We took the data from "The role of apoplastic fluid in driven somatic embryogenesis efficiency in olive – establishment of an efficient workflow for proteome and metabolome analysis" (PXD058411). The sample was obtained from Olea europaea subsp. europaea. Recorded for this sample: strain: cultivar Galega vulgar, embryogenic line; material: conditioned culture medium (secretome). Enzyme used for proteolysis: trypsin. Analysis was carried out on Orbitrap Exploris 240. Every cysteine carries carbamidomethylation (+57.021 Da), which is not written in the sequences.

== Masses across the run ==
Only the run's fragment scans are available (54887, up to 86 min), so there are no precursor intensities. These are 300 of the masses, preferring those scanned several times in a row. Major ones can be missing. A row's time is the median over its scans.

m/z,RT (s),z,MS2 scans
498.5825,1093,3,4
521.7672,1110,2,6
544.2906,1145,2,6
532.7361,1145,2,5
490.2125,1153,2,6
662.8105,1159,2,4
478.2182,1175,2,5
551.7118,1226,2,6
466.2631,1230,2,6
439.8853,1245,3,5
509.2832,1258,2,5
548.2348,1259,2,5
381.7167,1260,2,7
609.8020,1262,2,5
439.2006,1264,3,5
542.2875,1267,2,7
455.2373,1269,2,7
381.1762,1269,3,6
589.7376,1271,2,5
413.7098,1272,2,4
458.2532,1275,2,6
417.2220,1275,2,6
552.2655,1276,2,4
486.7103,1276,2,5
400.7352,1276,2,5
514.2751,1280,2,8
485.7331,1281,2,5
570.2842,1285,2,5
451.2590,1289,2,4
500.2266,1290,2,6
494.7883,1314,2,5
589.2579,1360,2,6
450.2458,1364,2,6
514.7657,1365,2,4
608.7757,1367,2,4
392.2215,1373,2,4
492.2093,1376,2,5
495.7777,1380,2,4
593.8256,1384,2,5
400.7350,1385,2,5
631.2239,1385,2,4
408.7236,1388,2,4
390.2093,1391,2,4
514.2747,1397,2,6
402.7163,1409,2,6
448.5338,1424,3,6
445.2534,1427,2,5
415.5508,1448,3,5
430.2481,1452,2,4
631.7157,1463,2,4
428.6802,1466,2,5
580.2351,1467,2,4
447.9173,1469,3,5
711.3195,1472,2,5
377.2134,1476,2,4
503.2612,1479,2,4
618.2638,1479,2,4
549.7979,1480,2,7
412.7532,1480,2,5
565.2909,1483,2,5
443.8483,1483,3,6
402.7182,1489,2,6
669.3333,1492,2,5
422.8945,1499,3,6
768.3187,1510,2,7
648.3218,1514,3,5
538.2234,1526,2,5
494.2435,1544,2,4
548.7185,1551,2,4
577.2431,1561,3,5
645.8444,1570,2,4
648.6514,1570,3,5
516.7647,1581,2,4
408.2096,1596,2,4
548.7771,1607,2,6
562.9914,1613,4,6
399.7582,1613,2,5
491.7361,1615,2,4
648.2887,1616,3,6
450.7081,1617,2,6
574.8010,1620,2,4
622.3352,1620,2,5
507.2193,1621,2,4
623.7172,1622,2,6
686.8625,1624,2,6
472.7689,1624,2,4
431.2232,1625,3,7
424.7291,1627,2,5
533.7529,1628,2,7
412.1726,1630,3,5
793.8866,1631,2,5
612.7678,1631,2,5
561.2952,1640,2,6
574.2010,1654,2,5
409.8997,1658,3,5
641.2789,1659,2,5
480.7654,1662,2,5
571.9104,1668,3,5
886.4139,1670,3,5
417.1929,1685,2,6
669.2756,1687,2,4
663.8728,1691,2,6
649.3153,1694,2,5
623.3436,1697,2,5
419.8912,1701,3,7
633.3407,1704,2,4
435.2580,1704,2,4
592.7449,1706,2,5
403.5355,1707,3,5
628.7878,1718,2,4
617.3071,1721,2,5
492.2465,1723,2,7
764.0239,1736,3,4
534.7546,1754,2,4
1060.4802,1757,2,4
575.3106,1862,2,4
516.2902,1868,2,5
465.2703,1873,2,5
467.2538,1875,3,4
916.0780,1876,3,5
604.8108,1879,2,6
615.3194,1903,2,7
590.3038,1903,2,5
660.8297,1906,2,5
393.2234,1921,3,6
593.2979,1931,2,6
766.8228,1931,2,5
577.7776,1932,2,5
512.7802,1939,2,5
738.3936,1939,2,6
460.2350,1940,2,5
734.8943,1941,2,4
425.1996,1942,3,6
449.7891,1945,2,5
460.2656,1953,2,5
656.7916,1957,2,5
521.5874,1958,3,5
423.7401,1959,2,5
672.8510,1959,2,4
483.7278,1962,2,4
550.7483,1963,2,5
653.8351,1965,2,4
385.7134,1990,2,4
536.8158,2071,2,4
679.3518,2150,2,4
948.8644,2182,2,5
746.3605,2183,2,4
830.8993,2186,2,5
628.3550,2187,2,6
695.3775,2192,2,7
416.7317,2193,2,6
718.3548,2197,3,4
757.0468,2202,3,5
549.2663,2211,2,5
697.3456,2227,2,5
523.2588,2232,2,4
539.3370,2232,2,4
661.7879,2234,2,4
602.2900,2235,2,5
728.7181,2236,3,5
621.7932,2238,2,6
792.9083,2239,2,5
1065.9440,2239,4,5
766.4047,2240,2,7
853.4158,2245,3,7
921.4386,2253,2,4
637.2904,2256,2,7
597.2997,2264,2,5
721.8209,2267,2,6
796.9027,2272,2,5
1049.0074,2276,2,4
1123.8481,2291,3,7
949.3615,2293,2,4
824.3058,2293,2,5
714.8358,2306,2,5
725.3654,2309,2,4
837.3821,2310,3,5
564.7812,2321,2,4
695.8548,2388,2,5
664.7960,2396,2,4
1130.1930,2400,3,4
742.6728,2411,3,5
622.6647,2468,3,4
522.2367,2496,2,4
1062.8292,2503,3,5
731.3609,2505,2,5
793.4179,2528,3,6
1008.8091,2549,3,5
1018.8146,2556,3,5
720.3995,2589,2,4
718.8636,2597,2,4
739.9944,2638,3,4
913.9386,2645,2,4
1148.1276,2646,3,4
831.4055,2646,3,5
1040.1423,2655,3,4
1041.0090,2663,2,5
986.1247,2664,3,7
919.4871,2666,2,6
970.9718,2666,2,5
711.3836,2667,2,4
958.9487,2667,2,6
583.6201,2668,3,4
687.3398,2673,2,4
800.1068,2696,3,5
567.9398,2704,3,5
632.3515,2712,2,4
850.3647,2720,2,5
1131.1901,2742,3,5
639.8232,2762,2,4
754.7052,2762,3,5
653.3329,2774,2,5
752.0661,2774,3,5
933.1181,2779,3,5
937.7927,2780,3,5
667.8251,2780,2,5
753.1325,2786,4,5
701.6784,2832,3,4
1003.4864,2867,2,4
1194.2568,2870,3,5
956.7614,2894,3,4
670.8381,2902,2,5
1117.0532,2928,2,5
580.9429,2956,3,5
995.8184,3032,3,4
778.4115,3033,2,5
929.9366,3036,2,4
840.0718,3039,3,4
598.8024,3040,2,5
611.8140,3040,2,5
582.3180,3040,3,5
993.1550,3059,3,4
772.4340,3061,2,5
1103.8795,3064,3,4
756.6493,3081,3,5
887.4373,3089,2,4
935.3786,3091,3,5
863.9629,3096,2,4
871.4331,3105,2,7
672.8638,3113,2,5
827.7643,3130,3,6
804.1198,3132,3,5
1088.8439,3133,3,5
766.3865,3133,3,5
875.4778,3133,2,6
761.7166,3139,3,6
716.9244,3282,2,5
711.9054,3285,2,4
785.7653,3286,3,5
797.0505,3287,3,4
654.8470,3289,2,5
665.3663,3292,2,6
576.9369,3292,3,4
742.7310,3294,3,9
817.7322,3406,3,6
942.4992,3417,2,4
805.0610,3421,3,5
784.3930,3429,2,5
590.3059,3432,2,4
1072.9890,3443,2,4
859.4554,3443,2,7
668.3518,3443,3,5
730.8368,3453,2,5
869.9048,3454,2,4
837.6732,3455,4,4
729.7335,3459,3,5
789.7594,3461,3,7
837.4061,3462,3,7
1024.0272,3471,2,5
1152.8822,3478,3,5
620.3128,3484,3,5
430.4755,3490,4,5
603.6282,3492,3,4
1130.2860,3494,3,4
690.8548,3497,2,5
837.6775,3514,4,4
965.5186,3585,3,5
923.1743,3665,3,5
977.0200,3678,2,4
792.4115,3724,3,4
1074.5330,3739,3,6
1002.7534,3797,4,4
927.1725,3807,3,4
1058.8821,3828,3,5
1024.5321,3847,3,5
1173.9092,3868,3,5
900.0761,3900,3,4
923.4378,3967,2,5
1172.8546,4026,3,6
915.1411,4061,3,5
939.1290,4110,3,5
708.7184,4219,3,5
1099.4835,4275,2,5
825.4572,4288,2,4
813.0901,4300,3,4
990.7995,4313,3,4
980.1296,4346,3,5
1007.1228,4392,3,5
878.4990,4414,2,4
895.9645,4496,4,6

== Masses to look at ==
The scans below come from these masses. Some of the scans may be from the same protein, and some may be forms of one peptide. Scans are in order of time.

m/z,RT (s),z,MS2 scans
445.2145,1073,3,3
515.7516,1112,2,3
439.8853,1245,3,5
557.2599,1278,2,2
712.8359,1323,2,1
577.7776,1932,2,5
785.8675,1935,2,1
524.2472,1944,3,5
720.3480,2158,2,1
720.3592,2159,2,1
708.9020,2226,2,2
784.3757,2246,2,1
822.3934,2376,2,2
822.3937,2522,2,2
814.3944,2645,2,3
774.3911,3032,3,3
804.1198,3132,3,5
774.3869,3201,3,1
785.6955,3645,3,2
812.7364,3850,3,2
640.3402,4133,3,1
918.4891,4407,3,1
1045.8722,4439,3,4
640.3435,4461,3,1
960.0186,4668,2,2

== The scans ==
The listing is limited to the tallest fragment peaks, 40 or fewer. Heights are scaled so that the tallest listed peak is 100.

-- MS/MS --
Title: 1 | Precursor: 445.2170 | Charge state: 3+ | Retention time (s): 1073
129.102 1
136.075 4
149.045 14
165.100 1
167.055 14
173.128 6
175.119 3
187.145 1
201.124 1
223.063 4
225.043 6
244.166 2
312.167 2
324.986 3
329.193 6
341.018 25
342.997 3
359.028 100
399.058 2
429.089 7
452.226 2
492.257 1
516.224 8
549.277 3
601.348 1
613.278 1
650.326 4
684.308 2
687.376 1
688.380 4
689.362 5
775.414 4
Peptide call: M[Oxidation]RPDPATGYPGR (85%); else other (15%)
Fragment assignments:
| m/z | ion |
|---|---|
| 516.224 | b4 |
| 329.193 | y3 |
| 136.075 | immonium Y |
| 650.326 | y6 |
| 549.277 | y5 |
| 175.119 | y1 |
| 312.167 | y3-NH3 |
| 452.226 | b4-CH4SO |
| 684.308 | b6 |
| 492.257 | y4 |
| 165.100 | y3^2 |
| 613.278 | b5 |

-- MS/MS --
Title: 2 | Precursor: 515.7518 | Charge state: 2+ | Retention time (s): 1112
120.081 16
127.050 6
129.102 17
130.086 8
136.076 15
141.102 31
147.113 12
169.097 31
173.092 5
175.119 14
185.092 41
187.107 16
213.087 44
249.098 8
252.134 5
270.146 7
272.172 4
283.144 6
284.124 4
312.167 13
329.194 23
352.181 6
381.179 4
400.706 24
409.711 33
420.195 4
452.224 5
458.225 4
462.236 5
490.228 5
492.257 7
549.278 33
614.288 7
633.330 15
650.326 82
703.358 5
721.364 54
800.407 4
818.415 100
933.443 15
Against scan 1, this peptide measures about 303.14 Da lighter. Shared peaks include scan 1's y1, y3, y4, y5 and y6. Moved by the same mass: that scan's b4 to 213.087 (b2 here).
Peptide call: PDPATGYPGR (99%)
Fragment assignments:
| m/z | ion |
|---|---|
| 818.415 | y8 |
| 650.326 | y6 |
| 721.364 | y7 |
| 213.087 | b2 |
| 185.092 | a2 |
| 409.711 | y8^2 |
| 549.278 | y5 |
| 141.102 | int(PA-CO) |
| 169.097 | int(PA) |
| 400.706 | y8-H2O^2 |
| 329.194 | y3 |
| 933.443 | y9 |
| 136.076 | immonium Y |
| 175.119 | y1 |
| 312.167 | y3-NH3 |
| 270.146 | int(PAT) |
| 492.257 | y4 |
| 352.181 | y7-H2O^2 |
| 252.134 | int(PAT-H2O) |
| 490.228 | int(PATGY) |
| 703.358 | y7-H2O |
| 173.092 | int(AT) |
| 800.407 | y8-H2O |
| 284.124 | int(DPA) |
| 458.225 | y9-H2O^2 |
| 381.179 | b4 |

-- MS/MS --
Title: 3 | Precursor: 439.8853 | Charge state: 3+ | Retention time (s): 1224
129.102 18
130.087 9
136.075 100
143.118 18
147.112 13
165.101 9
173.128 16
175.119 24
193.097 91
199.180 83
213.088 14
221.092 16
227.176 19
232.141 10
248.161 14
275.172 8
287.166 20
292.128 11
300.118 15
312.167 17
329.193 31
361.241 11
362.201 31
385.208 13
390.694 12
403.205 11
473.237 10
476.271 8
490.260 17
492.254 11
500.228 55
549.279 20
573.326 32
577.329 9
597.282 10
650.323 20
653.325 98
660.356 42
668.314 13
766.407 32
Compared with scan 1, this peptide measures about 16.00 Da lighter. The peaks in common include that scan's y1, y3, y3^2, y4, y5 and y6. Shifted by that mass: scan 1's b4 to 500.228, b5 to 597.282, b6 to 668.314.
Peptide call: MRPDPATGYPGR (99%)
Fragment assignments:
| m/z | ion |
|---|---|
| 136.075 | immonium Y |
| 500.228 | b4 |
| 329.193 | y3 |
| 175.119 | y1 |
| 650.323 | y6 |
| 549.279 | y5 |
| 312.167 | y3-NH3 |
| 385.208 | b3 |
| 668.314 | b6 |
| 492.254 | y4 |
| 232.141 | y2 |
| 597.282 | b5 |
| 165.101 | y3^2 |

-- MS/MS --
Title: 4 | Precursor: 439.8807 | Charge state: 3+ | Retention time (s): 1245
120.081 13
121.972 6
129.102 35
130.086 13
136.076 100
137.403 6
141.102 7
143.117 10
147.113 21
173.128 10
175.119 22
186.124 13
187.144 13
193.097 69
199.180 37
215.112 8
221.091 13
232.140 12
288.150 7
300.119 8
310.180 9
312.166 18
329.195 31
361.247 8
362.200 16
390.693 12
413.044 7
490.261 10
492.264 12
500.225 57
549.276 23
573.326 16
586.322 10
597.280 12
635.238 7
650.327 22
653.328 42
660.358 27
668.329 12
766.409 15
The same precursor as scan 3 and at about the same time. The peaks in common include that scan's b5, b6, y1, y2, y3, y4, y5 and y6.
Peptide call: MRPDPATGYPGR (99%)
Fragment assignments:
| m/z | ion |
|---|---|
| 136.076 | immonium Y |
| 193.097 | int(GY-CO) |
| 500.225 | b4 |
| 329.195 | y3 |
| 549.276 | y5 |
| 650.327 | y6 |
| 175.119 | y1 |
| 312.166 | y3-NH3 |
| 221.091 | int(GY) |
| 492.264 | y4 |
| 232.140 | y2 |
| 668.329 | b6 |
| 597.280 | b5 |
| 215.112 | y2-NH3 |
| 288.150 | b2 |

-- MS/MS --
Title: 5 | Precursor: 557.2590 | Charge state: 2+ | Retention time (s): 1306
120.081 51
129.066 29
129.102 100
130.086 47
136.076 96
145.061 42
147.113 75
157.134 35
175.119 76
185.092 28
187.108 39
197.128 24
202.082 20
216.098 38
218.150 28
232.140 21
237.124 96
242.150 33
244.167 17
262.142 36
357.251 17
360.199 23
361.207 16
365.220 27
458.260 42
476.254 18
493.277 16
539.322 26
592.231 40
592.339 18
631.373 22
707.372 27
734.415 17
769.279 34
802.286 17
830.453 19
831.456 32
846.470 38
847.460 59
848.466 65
Peptide call: SGGGM[Oxidation]DVQFAK picked at isotope +1 (99%)
Fragment assignments:
| m/z | ion |
|---|---|
| 129.102 | y1-H2O |
| 147.113 | y1 |
| 120.081 | immonium F |
| 130.086 | y1-NH3 |
| 145.061 | b2 |
| 218.150 | y2 |
| 707.372 | y6 |
| 365.220 | y3 |
| 202.082 | b3 |
| 592.339 | y5 |
| 476.254 | y4-NH3 |
| 493.277 | y4 |

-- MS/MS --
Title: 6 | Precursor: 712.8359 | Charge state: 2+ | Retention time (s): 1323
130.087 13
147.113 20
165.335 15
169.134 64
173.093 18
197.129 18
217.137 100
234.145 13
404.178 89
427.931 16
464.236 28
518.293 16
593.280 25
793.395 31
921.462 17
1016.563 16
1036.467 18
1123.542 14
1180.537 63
Peptide call: IMGSDQSIETESK (99%)
Fragment assignments:
| m/z | ion |
|---|---|
| 217.137 | a2 |
| 1180.537 | y11 |
| 793.395 | y7 |
| 464.236 | y4 |
| 593.280 | y5 |
| 147.113 | y1 |
| 921.462 | y8 |
| 130.087 | y1-NH3 |
| 234.145 | y2 |

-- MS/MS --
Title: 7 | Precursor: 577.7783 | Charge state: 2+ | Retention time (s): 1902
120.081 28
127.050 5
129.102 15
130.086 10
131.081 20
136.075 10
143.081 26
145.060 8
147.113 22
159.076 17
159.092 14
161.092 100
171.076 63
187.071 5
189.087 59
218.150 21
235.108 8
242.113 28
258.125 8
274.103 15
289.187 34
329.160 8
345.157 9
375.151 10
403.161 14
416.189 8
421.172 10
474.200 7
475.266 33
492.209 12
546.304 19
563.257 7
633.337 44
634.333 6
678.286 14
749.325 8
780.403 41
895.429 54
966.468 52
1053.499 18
Peptide call: TSADFSAWAAK (99%)
Fragment assignments:
| m/z | ion |
|---|---|
| 161.092 | a2 |
| 171.076 | b2-H2O |
| 189.087 | b2 |
| 895.429 | y8 |
| 966.468 | y9 |
| 633.337 | y6 |
| 780.403 | y7 |
| 289.187 | y3 |
| 475.266 | y4 |
| 120.081 | immonium F |
| 242.113 | b3-H2O |
| 143.081 | int(AA) |
| 147.113 | y1 |
| 218.150 | y2 |
| 131.081 | int(SA-CO) |
| 546.304 | y5 |
| 1053.499 | y10 |
| 159.076 | int(SA) |
| 129.102 | y1-H2O |
| 274.103 | int(SAD) |
| 159.092 | immonium W |
| 421.172 | int(SADF) |
| 375.151 | b4 |
| 130.086 | y1-NH3 |
| 345.157 | int(SAW) |
| 258.125 | int(AW) |
| 416.189 | int(SAWA) |
| 235.108 | int(FS) |
| 329.160 | int(AWA) |
| 187.071 | int(AD) |

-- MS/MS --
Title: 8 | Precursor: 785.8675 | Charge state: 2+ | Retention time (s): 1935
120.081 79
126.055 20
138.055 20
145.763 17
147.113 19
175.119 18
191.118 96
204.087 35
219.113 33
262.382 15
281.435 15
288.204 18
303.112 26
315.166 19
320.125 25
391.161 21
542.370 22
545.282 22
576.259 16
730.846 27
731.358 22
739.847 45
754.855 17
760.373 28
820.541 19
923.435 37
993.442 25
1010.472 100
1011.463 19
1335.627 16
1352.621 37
Peptide call: AFGDGLSYSQFNHK (99%)
Fragment assignments:
| m/z | ion |
|---|---|
| 1010.472 | y8 |
| 191.118 | a2 |
| 120.081 | immonium F |
| 1352.621 | y12 |
| 923.435 | y7 |
| 219.113 | b2 |
| 760.373 | y6 |
| 320.125 | int(FGD) |
| 993.442 | y8-NH3 |
| 545.282 | y4 |
| 391.161 | b4 |
| 147.113 | y1 |

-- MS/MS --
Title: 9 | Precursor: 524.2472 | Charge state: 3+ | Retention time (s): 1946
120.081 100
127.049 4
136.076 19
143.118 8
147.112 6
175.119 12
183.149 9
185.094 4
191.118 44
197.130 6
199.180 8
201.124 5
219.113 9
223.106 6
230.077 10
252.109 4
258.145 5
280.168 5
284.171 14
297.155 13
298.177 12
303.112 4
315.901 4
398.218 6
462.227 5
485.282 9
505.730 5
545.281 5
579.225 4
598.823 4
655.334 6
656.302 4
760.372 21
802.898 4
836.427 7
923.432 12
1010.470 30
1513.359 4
Same neutral mass as scan 8, at another charge and at about the same time. Recurring here: that scan's b2, y1, y4, y6, y7 and y8.
Peptide call: AFGDGLSYSQFNHK (99%)
Fragment assignments:
| m/z | ion |
|---|---|
| 120.081 | immonium F |
| 191.118 | a2 |
| 1010.470 | y8 |
| 760.372 | y6 |
| 136.076 | immonium Y |
| 284.171 | y2 |
| 923.432 | y7 |
| 230.077 | int(GDG) |
| 219.113 | b2 |
| 398.218 | y3 |
| 147.112 | y1 |
| 545.281 | y4 |
| 462.227 | y7^2 |
| 505.730 | y8^2 |
| 258.145 | int(GLS) |
| 201.124 | int(LS) |
| 252.109 | int(NH) |

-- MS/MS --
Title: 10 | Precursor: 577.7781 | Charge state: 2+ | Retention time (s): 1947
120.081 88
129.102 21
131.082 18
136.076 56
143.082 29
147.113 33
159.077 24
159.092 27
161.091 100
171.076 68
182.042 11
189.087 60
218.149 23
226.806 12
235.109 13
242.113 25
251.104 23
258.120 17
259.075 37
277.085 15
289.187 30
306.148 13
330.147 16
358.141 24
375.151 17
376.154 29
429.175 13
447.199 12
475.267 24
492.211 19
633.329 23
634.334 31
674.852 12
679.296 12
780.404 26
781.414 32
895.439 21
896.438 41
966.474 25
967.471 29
Same precursor as scan 7. Shared peaks include scan 7's y1, y2, y3, y4, y6, y7, y8 and y9.
Peptide call: TSADFSAWAAK (99%)
Fragment assignments:
| m/z | ion |
|---|---|
| 161.091 | a2 |
| 120.081 | immonium F |
| 171.076 | b2-H2O |
| 189.087 | b2 |
| 147.113 | y1 |
| 289.187 | y3 |
| 967.471 | y9 13C |
| 143.082 | int(AA) |
| 159.092 | immonium W |
| 780.404 | y7 |
| 242.113 | b3-H2O |
| 966.474 | y9 |
| 159.077 | int(SA) |
| 475.267 | y4 |
| 633.329 | y6 |
| 218.149 | y2 |
| 895.439 | y8 |
| 129.102 | y1-H2O |
| 131.082 | int(SA-CO) |
| 375.151 | b4 |
| 235.109 | int(FS) |

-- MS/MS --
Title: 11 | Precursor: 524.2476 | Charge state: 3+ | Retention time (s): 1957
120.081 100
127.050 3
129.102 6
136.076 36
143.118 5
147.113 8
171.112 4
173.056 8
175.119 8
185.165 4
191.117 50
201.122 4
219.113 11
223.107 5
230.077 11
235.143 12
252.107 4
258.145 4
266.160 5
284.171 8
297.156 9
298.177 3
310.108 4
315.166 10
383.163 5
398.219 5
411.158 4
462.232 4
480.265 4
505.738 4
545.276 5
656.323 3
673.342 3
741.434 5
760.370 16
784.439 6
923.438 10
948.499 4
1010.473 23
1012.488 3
Same neutral mass as scan 8, in a different charge state and at about the same time. Shared peaks include scan 8's b2, y1, y6, y7 and y8.
Peptide call: AFGDGLSYSQFNHK (99%)
Fragment assignments:
| m/z | ion |
|---|---|
| 120.081 | immonium F |
| 191.117 | a2 |
| 136.076 | immonium Y |
| 1010.473 | y8 |
| 760.370 | y6 |
| 230.077 | int(GDG) |
| 219.113 | b2 |
| 923.438 | y7 |
| 147.113 | y1 |
| 284.171 | y2 |
| 173.056 | int(GD) |
| 129.102 | y1-H2O |
| 398.219 | y3 |
| 143.118 | int(GL-CO) |
| 266.160 | y2-H2O |
| 258.145 | int(GLS) |
| 171.112 | int(GL) |
| 201.122 | int(LS) |
| 505.738 | y8^2 |
| 252.107 | int(NH) |
| 673.342 | y5 |

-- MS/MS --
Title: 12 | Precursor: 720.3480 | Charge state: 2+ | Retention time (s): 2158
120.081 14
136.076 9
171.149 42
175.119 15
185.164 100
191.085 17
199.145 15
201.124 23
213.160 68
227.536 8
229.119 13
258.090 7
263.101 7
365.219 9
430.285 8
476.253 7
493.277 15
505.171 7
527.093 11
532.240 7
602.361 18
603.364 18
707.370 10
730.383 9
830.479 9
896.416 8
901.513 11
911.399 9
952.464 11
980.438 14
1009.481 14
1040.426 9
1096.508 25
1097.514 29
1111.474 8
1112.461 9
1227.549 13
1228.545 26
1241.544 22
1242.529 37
Peptide call: VIMSGGGMDVQFAK (90%)
Fragment assignments:
| m/z | ion |
|---|---|
| 185.164 | a2 |
| 213.160 | b2 |
| 1097.514 | y11 13C |
| 1096.508 | y11 |
| 201.124 | y2-NH3 |
| 493.277 | y4 |
| 1009.481 | y10 |
| 120.081 | immonium F |
| 1227.549 | y12 |
| 952.464 | y9 |
| 707.370 | y6 |
| 365.219 | y3 |
| 476.253 | y4-NH3 |

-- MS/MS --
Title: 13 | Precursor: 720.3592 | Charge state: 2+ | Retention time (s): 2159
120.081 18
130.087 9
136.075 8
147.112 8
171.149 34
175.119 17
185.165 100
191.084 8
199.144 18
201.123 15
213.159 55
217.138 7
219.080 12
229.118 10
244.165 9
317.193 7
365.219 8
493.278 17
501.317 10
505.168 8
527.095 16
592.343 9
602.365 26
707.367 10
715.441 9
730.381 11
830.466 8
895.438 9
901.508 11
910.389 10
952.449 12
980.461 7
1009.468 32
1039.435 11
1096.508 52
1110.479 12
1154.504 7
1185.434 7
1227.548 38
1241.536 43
The same precursor as scan 12 and at about the same time. The peaks in common include scan 12's b2, y3, y4, y6, y9, y10, y11 and y12.
Peptide call: VIMSGGGMDVQFAK (99%)
Fragment assignments:
| m/z | ion |
|---|---|
| 185.165 | a2 |
| 213.159 | b2 |
| 1096.508 | y11 |
| 1227.548 | y12 |
| 1009.468 | y10 |
| 120.081 | immonium F |
| 493.278 | y4 |
| 201.123 | y2-NH3 |
| 219.080 | int(MS) |
| 952.449 | y9 |
| 707.367 | y6 |
| 130.087 | y1-NH3 |
| 592.343 | y5 |
| 895.438 | y8 |
| 147.112 | y1 |
| 191.084 | int(MS-CO) |
| 365.219 | y3 |

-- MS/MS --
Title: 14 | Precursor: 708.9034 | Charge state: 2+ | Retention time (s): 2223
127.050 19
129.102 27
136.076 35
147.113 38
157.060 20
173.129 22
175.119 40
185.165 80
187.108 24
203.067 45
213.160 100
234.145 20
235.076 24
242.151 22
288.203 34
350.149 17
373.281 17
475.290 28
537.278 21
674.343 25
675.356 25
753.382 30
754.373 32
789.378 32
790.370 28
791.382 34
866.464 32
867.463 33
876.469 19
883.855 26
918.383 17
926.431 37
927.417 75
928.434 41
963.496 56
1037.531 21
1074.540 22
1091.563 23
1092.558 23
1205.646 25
Peptide call: VLIQSDDSSVLLK (95%)
Fragment assignments:
| m/z | ion |
|---|---|
| 213.160 | b2 |
| 185.165 | a2 |
| 963.496 | y9 |
| 928.434 | b9-NH3 |
| 147.113 | y1 |
| 753.382 | b7-H2O |
| 129.102 | y1-H2O |
| 1092.558 | y10 13C |
| 1091.563 | y10 |
| 1074.540 | y10-NH3 |
| 537.278 | y10-H2O^2 |
| 876.469 | y8 |
| 373.281 | y3 |

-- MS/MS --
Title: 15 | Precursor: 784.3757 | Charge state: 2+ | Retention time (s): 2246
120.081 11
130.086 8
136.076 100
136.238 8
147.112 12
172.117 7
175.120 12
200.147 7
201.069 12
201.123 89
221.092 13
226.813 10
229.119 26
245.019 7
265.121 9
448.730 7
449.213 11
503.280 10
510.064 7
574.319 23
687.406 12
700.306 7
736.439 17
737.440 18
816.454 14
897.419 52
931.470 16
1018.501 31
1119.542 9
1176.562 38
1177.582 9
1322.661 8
Peptide call: DIYGTSDELAQEVK (99%)
Fragment assignments:
| m/z | ion |
|---|---|
| 136.076 | immonium Y |
| 201.123 | a2 |
| 1176.562 | y11 |
| 1018.501 | y9 |
| 229.119 | b2 |
| 574.319 | y5 |
| 931.470 | y8 |
| 816.454 | y7 |
| 221.092 | int(YG) |
| 687.406 | y6 |
| 147.112 | y1 |
| 503.280 | y4 |
| 1119.542 | y10 |
| 130.086 | y1-NH3 |

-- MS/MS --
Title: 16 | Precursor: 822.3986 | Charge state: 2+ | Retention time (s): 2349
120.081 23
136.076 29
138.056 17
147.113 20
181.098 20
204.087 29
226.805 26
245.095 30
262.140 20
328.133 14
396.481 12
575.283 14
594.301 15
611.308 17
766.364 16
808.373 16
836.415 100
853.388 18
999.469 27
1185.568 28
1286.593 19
Peptide call: LPM[Oxidation]TWYPQSYVDK (99%)
Fragment assignments:
| m/z | ion |
|---|---|
| 836.415 | y7 |
| 245.095 | int(PM[Oxidation]) |
| 136.076 | immonium Y |
| 1185.568 | y9 |
| 999.469 | y8 |
| 147.113 | y1 |
| 262.140 | y2 |
| 1286.593 | y10 |
| 611.308 | y5 |
| 808.373 | b6 |
| 575.283 | int(PQSYV) |

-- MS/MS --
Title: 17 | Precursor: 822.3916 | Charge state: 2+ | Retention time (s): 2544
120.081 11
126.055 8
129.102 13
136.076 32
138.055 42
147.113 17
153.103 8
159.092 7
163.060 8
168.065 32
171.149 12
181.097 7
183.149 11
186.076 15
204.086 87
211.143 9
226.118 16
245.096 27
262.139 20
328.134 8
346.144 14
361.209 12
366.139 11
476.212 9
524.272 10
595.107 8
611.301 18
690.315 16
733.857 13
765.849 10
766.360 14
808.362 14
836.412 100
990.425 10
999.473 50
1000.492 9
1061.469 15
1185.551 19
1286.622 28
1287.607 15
Same precursor as scan 16, but 3 min later. Recurring here: that scan's b6, y1, y2, y5, y7, y8 and y9.
Peptide call: LPM[Oxidation]TWYPQSYVDK (99%)
Fragment assignments:
| m/z | ion |
|---|---|
| 836.412 | y7 |
| 999.473 | y8 |
| 136.076 | immonium Y |
| 1286.622 | y10 |
| 245.096 | int(PM[Oxidation]) |
| 262.139 | y2 |
| 1185.551 | y9 |
| 611.301 | y5 |
| 147.113 | y1 |
| 226.118 | int(PQ) |
| 808.362 | b6 |
| 346.144 | int(PM[Oxidation]T) |
| 129.102 | y1-H2O |
| 361.209 | y3 |
| 183.149 | a2 |
| 524.272 | y4 |
| 765.849 | y12^2 |
| 476.212 | int(YPQS) |
| 211.143 | b2 |
| 328.134 | int(PM[Oxidation]T-H2O) |
| 159.092 | immonium W |

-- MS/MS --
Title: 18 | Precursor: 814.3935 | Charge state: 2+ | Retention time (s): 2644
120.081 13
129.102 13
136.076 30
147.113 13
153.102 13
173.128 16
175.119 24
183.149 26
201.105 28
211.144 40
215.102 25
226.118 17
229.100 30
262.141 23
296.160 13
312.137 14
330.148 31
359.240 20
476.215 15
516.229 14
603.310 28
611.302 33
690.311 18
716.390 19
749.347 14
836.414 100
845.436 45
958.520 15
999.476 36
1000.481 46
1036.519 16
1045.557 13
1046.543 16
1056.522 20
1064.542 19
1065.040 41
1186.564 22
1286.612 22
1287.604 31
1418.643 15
Against scan 17, this peptide measures about 16.00 Da lighter. The peaks in common include that scan's b2, y1, y2, y5, y7, y8 and y10.
Peptide call: LPMTWYPQSYVDK (99%)
Fragment assignments:
| m/z | ion |
|---|---|
| 836.414 | y7 |
| 1000.481 | y8 13C |
| 211.144 | b2 |
| 999.476 | y8 |
| 611.302 | y5 |
| 330.148 | int(PMT) |
| 1287.604 | y10 13C |
| 136.076 | immonium Y |
| 183.149 | a2 |
| 262.141 | y2 |
| 1286.612 | y10 |
| 690.311 | int(PQSYVD) |
| 476.215 | int(YPQS) |
| 749.347 | y12-NH3^2 |
| 516.229 | int(PMTW) |
| 312.137 | int(PMT-H2O) |
| 147.113 | y1 |
| 129.102 | y1-H2O |

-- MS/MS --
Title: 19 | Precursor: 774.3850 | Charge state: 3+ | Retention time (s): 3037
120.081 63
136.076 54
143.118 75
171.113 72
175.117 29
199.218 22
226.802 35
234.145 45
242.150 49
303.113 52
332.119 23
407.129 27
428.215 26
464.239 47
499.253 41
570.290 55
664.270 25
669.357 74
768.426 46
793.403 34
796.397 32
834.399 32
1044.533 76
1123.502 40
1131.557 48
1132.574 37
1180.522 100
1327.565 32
Compared with scan 6, the neutral mass is about 896.48 Da heavier. Recurring here: scan 6's y2, y4, y7 and y11.
Peptide call: VAAAADAVVLIM[Oxidation]GSDQSIETESK (90%)
Fragment assignments:
| m/z | ion |
|---|---|
| 1180.522 | y11 |
| 143.118 | a2 |
| 669.357 | b8 |
| 171.113 | b2 |
| 570.290 | b7 |
| 242.150 | b3 |
| 464.239 | y4 |
| 768.426 | b9 |
| 234.145 | y2 |
| 499.253 | b6 |
| 1123.502 | y10 |
| 793.403 | y7 |
| 1327.565 | y12 |

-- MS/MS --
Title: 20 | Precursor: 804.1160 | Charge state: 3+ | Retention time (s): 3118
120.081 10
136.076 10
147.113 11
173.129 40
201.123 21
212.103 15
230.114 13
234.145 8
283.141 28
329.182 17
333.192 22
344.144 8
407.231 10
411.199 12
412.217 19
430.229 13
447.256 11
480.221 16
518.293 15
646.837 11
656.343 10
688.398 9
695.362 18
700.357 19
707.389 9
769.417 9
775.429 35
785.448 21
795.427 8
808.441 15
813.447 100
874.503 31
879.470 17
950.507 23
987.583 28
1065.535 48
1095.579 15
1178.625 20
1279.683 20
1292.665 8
Peptide call: DRVDITLPGQQSILVSAVANVSK (99%)
Fragment assignments:
| m/z | ion |
|---|---|
| 813.447 | b7 |
| 173.129 | int(SI-CO) |
| 775.429 | y8 |
| 874.503 | y9 |
| 987.583 | y10 |
| 283.141 | int(PGQ) |
| 785.448 | a7 |
| 201.123 | int(SI) |
| 700.357 | b6 |
| 329.182 | int(QSI) |
| 518.293 | y5 |
| 1095.579 | b10 |
| 430.229 | y4-NH3 |
| 411.199 | int(PGQQ) |
| 147.113 | y1 |
| 646.837 | b12-H2O^2 |
| 447.256 | y4 |
| 407.231 | b7^2 |
| 688.398 | y7 |
| 234.145 | y2 |
| 1292.665 | b12-H2O |
| 795.427 | b7-H2O |

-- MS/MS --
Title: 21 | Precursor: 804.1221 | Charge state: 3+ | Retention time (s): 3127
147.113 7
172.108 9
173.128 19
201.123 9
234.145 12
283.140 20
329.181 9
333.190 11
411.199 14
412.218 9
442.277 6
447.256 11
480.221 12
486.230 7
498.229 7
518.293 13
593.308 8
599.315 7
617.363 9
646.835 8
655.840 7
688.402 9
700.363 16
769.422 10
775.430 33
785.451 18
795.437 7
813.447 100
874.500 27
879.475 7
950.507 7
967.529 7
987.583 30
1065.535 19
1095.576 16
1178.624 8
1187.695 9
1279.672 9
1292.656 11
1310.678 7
The same precursor as scan 20 and at about the same time. The peaks in common include that scan's y1, y2, y4, y5, y7, y8, y9 and y10.
Peptide call: DRVDITLPGQQSILVSAVANVSK (90%)
Fragment assignments:
| m/z | ion |
|---|---|
| 813.447 | b7 |
| 775.430 | y8 |
| 987.583 | y10 |
| 874.500 | y9 |
| 283.140 | int(PGQ) |
| 173.128 | int(SI-CO) |
| 785.451 | a7 |
| 1095.576 | b10 |
| 700.363 | b6 |
| 411.199 | int(PGQQ) |
| 518.293 | y5 |
| 234.145 | y2 |
| 1292.656 | b12-H2O |
| 447.256 | y4 |
| 688.402 | y7 |
| 329.181 | int(QSI) |
| 617.363 | y6 |
| 201.123 | int(SI) |
| 1187.695 | y12 |
| 646.835 | b12-H2O^2 |
| 486.230 | b4 |
| 655.840 | b12^2 |
| 147.113 | y1 |
| 498.229 | int(PGQQS) |
| 599.315 | b5 |
| 967.529 | b9 |
| 795.437 | b7-H2O |
| 1310.678 | b12 |

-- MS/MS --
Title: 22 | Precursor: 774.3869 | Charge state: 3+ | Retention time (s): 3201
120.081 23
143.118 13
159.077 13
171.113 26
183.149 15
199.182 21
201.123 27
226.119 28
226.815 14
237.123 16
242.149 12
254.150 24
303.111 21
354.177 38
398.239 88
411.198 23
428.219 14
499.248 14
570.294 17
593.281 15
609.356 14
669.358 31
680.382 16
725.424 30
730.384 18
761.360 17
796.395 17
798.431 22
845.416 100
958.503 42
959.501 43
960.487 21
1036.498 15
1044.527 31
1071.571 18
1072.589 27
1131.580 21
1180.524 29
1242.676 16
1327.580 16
The same precursor as scan 19, but 3 min later. The peaks in common include that scan's b2, b3, b6, b7, b8, y11 and y12.
Peptide call: VAAAADAVVLIM[Oxidation]GSDQSIETESK (90%)
Fragment assignments:
| m/z | ion |
|---|---|
| 669.358 | b8 |
| 1180.524 | y11 |
| 171.113 | b2 |
| 570.294 | b7 |
| 1327.580 | y12 |
| 1036.498 | y9 |
| 593.281 | y5 |
| 499.248 | b6 |
| 143.118 | a2 |
| 242.149 | b3 |

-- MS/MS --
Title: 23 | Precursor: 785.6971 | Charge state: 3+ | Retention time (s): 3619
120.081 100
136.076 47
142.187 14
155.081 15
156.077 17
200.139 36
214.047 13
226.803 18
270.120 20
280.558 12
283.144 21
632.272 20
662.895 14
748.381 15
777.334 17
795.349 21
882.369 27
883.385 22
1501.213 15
Peptide call: FYTGPTVFAFGDGLSYSQFNH (90%)
Fragment assignments:
| m/z | ion |
|---|---|
| 120.081 | immonium F |
| 136.076 | immonium Y |
| 882.369 | y7 |
| 795.349 | y6 |
| 283.144 | a2 |
| 270.120 | y2 |
| 632.272 | y5 |
| 156.077 | y1 |
| 777.334 | y6-H2O |
| 155.081 | int(GP) |
| 748.381 | b7-H2O |

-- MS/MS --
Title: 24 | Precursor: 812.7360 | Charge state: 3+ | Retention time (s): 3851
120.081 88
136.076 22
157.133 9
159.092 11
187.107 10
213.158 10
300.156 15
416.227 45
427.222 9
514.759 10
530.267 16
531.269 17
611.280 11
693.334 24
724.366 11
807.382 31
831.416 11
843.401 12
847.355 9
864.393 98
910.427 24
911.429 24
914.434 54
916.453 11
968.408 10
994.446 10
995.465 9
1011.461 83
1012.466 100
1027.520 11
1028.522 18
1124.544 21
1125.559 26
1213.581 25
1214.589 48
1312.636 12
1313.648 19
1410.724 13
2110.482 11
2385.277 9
Peptide call: VGFPGEAGGAAIADVIFGNYNPSGR (90%)
Fragment assignments:
| m/z | ion |
|---|---|
| 1012.466 | y9 13C |
| 864.393 | y8 |
| 120.081 | immonium F |
| 1011.461 | y9 |
| 914.434 | b11 |
| 416.227 | y4 |
| 807.382 | y7 |
| 1213.581 | b14 |
| 693.334 | y6 |
| 136.076 | immonium Y |
| 1124.544 | y10 |
| 530.267 | y5 |
| 300.156 | int(IAD) |
| 843.401 | b10 |
| 916.453 | y19-H2O^2 |
| 1027.520 | b12 |
| 213.158 | int(VI) |
| 994.446 | y9-NH3 |

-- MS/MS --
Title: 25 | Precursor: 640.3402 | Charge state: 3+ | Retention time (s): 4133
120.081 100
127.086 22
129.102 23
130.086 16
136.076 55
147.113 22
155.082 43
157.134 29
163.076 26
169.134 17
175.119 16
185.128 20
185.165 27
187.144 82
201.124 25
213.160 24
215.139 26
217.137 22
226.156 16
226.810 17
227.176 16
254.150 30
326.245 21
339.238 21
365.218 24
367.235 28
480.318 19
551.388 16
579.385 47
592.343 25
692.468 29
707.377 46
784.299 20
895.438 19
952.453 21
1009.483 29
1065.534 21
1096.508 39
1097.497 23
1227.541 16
Relative to scan 13, the neutral mass is about 479.29 Da heavier. Shared peaks include that scan's y3, y5, y6, y8, y9, y10, y11 and y12. Moved by the same mass: that scan's b2 to 692.468 (b7 here).
Peptide call: GPVILVIMSGGGMDVQFAK (99%)
Fragment assignments:
| m/z | ion |
|---|---|
| 120.081 | immonium F |
| 579.385 | b6 |
| 707.377 | y6 |
| 155.082 | b2 |
| 1096.508 | y11 |
| 254.150 | b3 |
| 1009.483 | y10 |
| 692.468 | b7 |
| 367.235 | b4 |
| 185.165 | int(VI-CO) |
| 592.343 | y5 |
| 201.124 | y2-NH3 |
| 213.160 | int(VI) |
| 365.218 | y3 |
| 129.102 | y1-H2O |
| 127.086 | a2 |
| 147.113 | y1 |
| 326.245 | int(VIL) |
| 339.238 | a4 |
| 952.453 | y9 |
| 480.318 | b5 |
| 895.438 | y8 |
| 227.176 | int(IL) |
| 551.388 | a6 |
| 1227.541 | y12 |
| 226.156 | a3 |
| 130.086 | y1-NH3 |

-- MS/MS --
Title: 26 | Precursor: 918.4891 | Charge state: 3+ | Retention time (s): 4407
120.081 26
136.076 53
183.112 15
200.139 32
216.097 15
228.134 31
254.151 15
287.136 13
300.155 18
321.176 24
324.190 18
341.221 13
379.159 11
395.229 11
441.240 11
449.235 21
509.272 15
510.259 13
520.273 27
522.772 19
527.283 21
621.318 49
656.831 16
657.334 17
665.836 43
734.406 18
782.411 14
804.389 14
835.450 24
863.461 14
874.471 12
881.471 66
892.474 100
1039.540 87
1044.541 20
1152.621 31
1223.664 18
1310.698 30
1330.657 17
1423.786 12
Peptide call: QVLADPTGVYSQALSALFGTLTAQSSK (99%)
Fragment assignments:
| m/z | ion |
|---|---|
| 892.474 | y9 |
| 1039.540 | y10 |
| 881.471 | b9 |
| 136.076 | immonium Y |
| 621.318 | y6 |
| 200.139 | a2 |
| 1152.621 | y11 |
| 228.134 | b2 |
| 1310.698 | y13 |
| 520.273 | y5 |
| 120.081 | immonium F |
| 835.450 | y8 |
| 321.176 | y3 |
| 527.283 | b5 |
| 449.235 | y4 |
| 1044.541 | b10 |
| 734.406 | y7 |
| 324.190 | b3-NH3 |
| 1223.664 | y12 |
| 300.155 | int(LAD) |
| 1330.657 | b13 |
| 216.097 | int(SQ) |
| 509.272 | b5-H2O |
| 863.461 | b9-H2O |
| 782.411 | b8 |
| 510.259 | b5-NH3 |
| 287.136 | int(SQA) |
| 341.221 | b3 |
| 1423.786 | y14 |
| 874.471 | y9-H2O |
| 379.159 | int(YSQ) |
| 395.229 | b4-NH3 |

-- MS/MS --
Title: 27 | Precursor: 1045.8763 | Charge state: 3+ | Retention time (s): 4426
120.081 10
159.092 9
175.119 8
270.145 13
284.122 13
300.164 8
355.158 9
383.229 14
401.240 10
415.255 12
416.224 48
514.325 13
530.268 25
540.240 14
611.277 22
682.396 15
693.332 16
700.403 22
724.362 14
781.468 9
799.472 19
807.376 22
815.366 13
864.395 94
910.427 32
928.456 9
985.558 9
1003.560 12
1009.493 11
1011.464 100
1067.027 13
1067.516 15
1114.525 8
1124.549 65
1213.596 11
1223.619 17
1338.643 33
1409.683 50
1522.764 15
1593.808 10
Against scan 24, the neutral mass is about 699.42 Da heavier. The peaks in common include scan 24's y4, y5, y6, y7, y8, y9 and y10.
Peptide call: VTSILWVGFPGEAGGAAIADVIFGNYNPSGR (99%)
Fragment assignments:
| m/z | ion |
|---|---|
| 1011.464 | y9 |
| 864.395 | y8 |
| 1124.549 | y10 |
| 1409.683 | y13 |
| 416.224 | y4 |
| 1338.643 | y12 |
| 530.268 | y5 |
| 807.376 | y7 |
| 700.403 | b6 |
| 799.472 | b7 |
| 1223.619 | y11 |
| 693.332 | y6 |
| 682.396 | b6-H2O |
| 1522.764 | y14 |
| 383.229 | b4-H2O |
| 1067.027 | y22^2 |
| 284.122 | int(PGE) |
| 514.325 | b5 |
| 270.145 | b3-H2O |
| 1003.560 | b9 |
| 415.255 | int(TSIL) |
| 1009.493 | y21-H2O^2 |
| 401.240 | b4 |
| 1593.808 | y15 |
| 120.081 | immonium F |
| 781.468 | b7-H2O |
| 985.558 | b9-H2O |
| 159.092 | immonium W |
| 175.119 | y1 |

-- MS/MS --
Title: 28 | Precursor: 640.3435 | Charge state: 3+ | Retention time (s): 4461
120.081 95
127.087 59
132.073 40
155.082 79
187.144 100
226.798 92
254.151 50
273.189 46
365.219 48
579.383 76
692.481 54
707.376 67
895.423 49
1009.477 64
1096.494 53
Same precursor as scan 25, but 5 min later. Shared peaks include scan 25's b3, b6, b7, y3, y6, y8, y10 and y11.
Peptide call: GPVILVIMSGGGMDVQFAK (99%)
Fragment assignments:
| m/z | ion |
|---|---|
| 120.081 | immonium F |
| 155.082 | b2 |
| 579.383 | b6 |
| 707.376 | y6 |
| 1009.477 | y10 |
| 127.087 | a2 |
| 692.481 | b7 |
| 1096.494 | y11 |
| 254.151 | b3 |
| 895.423 | y8 |
| 365.219 | y3 |

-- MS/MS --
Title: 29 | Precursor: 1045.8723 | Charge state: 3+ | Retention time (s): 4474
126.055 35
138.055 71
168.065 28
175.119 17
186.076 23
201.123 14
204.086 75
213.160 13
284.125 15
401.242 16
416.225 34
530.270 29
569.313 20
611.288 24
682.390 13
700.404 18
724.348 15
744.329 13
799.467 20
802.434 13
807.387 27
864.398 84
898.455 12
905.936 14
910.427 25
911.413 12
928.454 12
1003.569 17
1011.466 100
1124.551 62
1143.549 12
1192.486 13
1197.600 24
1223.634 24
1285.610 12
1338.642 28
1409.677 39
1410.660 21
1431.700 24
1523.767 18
The same precursor as scan 27. The peaks in common include scan 27's y5, y7, y8, y9, y10, y11, y12 and y13.
Peptide call: VTSILWVGFPGEAGGAAIADVIFGNYNPSGR (99%)
Fragment assignments:
| m/z | ion |
|---|---|
| 1011.466 | y9 |
| 864.398 | y8 |
| 1124.551 | y10 |
| 1409.677 | y13 |
| 416.225 | y4 |
| 530.270 | y5 |
| 1338.642 | y12 |
| 807.387 | y7 |
| 1223.634 | y11 |
| 799.467 | b7 |
| 700.404 | b6 |
| 175.119 | y1 |
| 1003.569 | b9 |
| 401.242 | b4 |
| 284.125 | int(PGE) |
| 201.123 | b2 |
| 682.390 | b6-H2O |
| 213.160 | int(VI) |

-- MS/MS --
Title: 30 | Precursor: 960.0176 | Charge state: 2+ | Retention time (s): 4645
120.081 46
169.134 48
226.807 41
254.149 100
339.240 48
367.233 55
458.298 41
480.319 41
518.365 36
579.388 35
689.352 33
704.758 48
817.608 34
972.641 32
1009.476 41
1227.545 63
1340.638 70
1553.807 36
The same neutral mass as scan 28, at another charge, but 3 min later. Shared peaks include that scan's b3, b6 and y10.
Peptide call: GPVILVIMSGGGMDVQFAK (90%)
Fragment assignments:
| m/z | ion |
|---|---|
| 254.149 | b3 |
| 1340.638 | y13 |
| 1227.545 | y12 |
| 367.233 | b4 |
| 339.240 | a4 |
| 120.081 | immonium F |
| 480.319 | b5 |
| 1009.476 | y10 |
| 579.388 | b6 |
| 689.352 | y6-H2O |

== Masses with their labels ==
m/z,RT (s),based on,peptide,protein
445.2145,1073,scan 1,M[Oxidation]RPDPATGYPGR,Beta-xylosidase alpha-L-arabinofuranosidase 2-like (A0A8S0P6X0)
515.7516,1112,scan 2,PDPATGYPGR,Beta-xylosidase alpha-L-arabinofuranosidase 2-like (A0A8S0P6X0)
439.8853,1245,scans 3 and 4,MRPDPATGYPGR,Beta-xylosidase alpha-L-arabinofuranosidase 2-like (A0A8S0P6X0)
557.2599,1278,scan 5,SGGGM[Oxidation]DVQFAK picked at isotope +1,Beta-xylosidase alpha-L-arabinofuranosidase 2-like (A0A8S0P6X0)
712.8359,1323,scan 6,IMGSDQSIETESK,Beta-xylosidase alpha-L-arabinofuranosidase 2-like (A0A8S0P6X0)
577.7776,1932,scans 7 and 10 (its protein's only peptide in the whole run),TSADFSAWAAK,Cucumber peeling cupredoxin-like (A0A8S0UYV4) (rests on one peptide)
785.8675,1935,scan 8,AFGDGLSYSQFNHK,Beta-xylosidase alpha-L-arabinofuranosidase 2-like (A0A8S0P6X0)
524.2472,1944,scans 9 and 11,AFGDGLSYSQFNHK,Beta-xylosidase alpha-L-arabinofuranosidase 2-like (A0A8S0P6X0)
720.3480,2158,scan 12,VIMSGGGMDVQFAK,Beta-xylosidase alpha-L-arabinofuranosidase 2-like (A0A8S0P6X0)
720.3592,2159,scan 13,VIMSGGGMDVQFAK,Beta-xylosidase alpha-L-arabinofuranosidase 2-like (A0A8S0P6X0)
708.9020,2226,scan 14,VLIQSDDSSVLLK,glycerophosphodiester phosphodiesterase (A0A8S0VPB1)
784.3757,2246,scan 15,DIYGTSDELAQEVK,glycerophosphodiester phosphodiesterase (A0A8S0VPB1)
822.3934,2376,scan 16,LPM[Oxidation]TWYPQSYVDK,Beta-xylosidase alpha-L-arabinofuranosidase 2-like (A0A8S0P6X0)
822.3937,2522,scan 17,LPM[Oxidation]TWYPQSYVDK,Beta-xylosidase alpha-L-arabinofuranosidase 2-like (A0A8S0P6X0)
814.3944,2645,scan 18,LPMTWYPQSYVDK,Beta-xylosidase alpha-L-arabinofuranosidase 2-like (A0A8S0P6X0)
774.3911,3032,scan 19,VAAAADAVVLIM[Oxidation]GSDQSIETESK,Beta-xylosidase alpha-L-arabinofuranosidase 2-like (A0A8S0P6X0)
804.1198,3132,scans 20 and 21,DRVDITLPGQQSILVSAVANVSK,Beta-xylosidase alpha-L-arabinofuranosidase 2-like (A0A8S0P6X0)
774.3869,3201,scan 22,VAAAADAVVLIM[Oxidation]GSDQSIETESK,Beta-xylosidase alpha-L-arabinofuranosidase 2-like (A0A8S0P6X0)
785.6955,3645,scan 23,FYTGPTVFAFGDGLSYSQFNH,Beta-xylosidase alpha-L-arabinofuranosidase 2-like (A0A8S0P6X0)
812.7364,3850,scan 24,VGFPGEAGGAAIADVIFGNYNPSGR,Beta-xylosidase alpha-L-arabinofuranosidase 2-like (A0A8S0P6X0)
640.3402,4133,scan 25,GPVILVIMSGGGMDVQFAK,Beta-xylosidase alpha-L-arabinofuranosidase 2-like (A0A8S0P6X0)
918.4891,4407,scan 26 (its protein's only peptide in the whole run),QVLADPTGVYSQALSALFGTLTAQSSK,Cysteine-rich repeat secretory 3-like (A0A8S0V9B7) (rests on one peptide)
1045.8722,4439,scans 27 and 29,VTSILWVGFPGEAGGAAIADVIFGNYNPSGR,Beta-xylosidase alpha-L-arabinofuranosidase 2-like (A0A8S0P6X0)
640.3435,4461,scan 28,GPVILVIMSGGGMDVQFAK,Beta-xylosidase alpha-L-arabinofuranosidase 2-like (A0A8S0P6X0)
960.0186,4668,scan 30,GPVILVIMSGGGMDVQFAK,Beta-xylosidase alpha-L-arabinofuranosidase 2-like (A0A8S0P6X0)

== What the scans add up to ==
- Scans 1, 2, 3, 4, 5, 6, 8, 9, 11, 12, 13, 16, 17, 18, 19, 20, 21, 22, 23, 24, 25, 27, 28, 29 and 30: 13 peptides of Beta-xylosidase alpha-L-arabinofuranosidase 2-like (OLEA9_A062204, A0A8S0P6X0). These scans cover residues 485-549, 554-597, 605-616 and 620-641 of its 771 residues.
- Scans 14 and 15: 2 peptides of glycerophosphodiester phosphodiesterase (OLEA9_A104488, A0A8S0VPB1). These scans cover residues 532-544 and 560-573 of its 767 residues.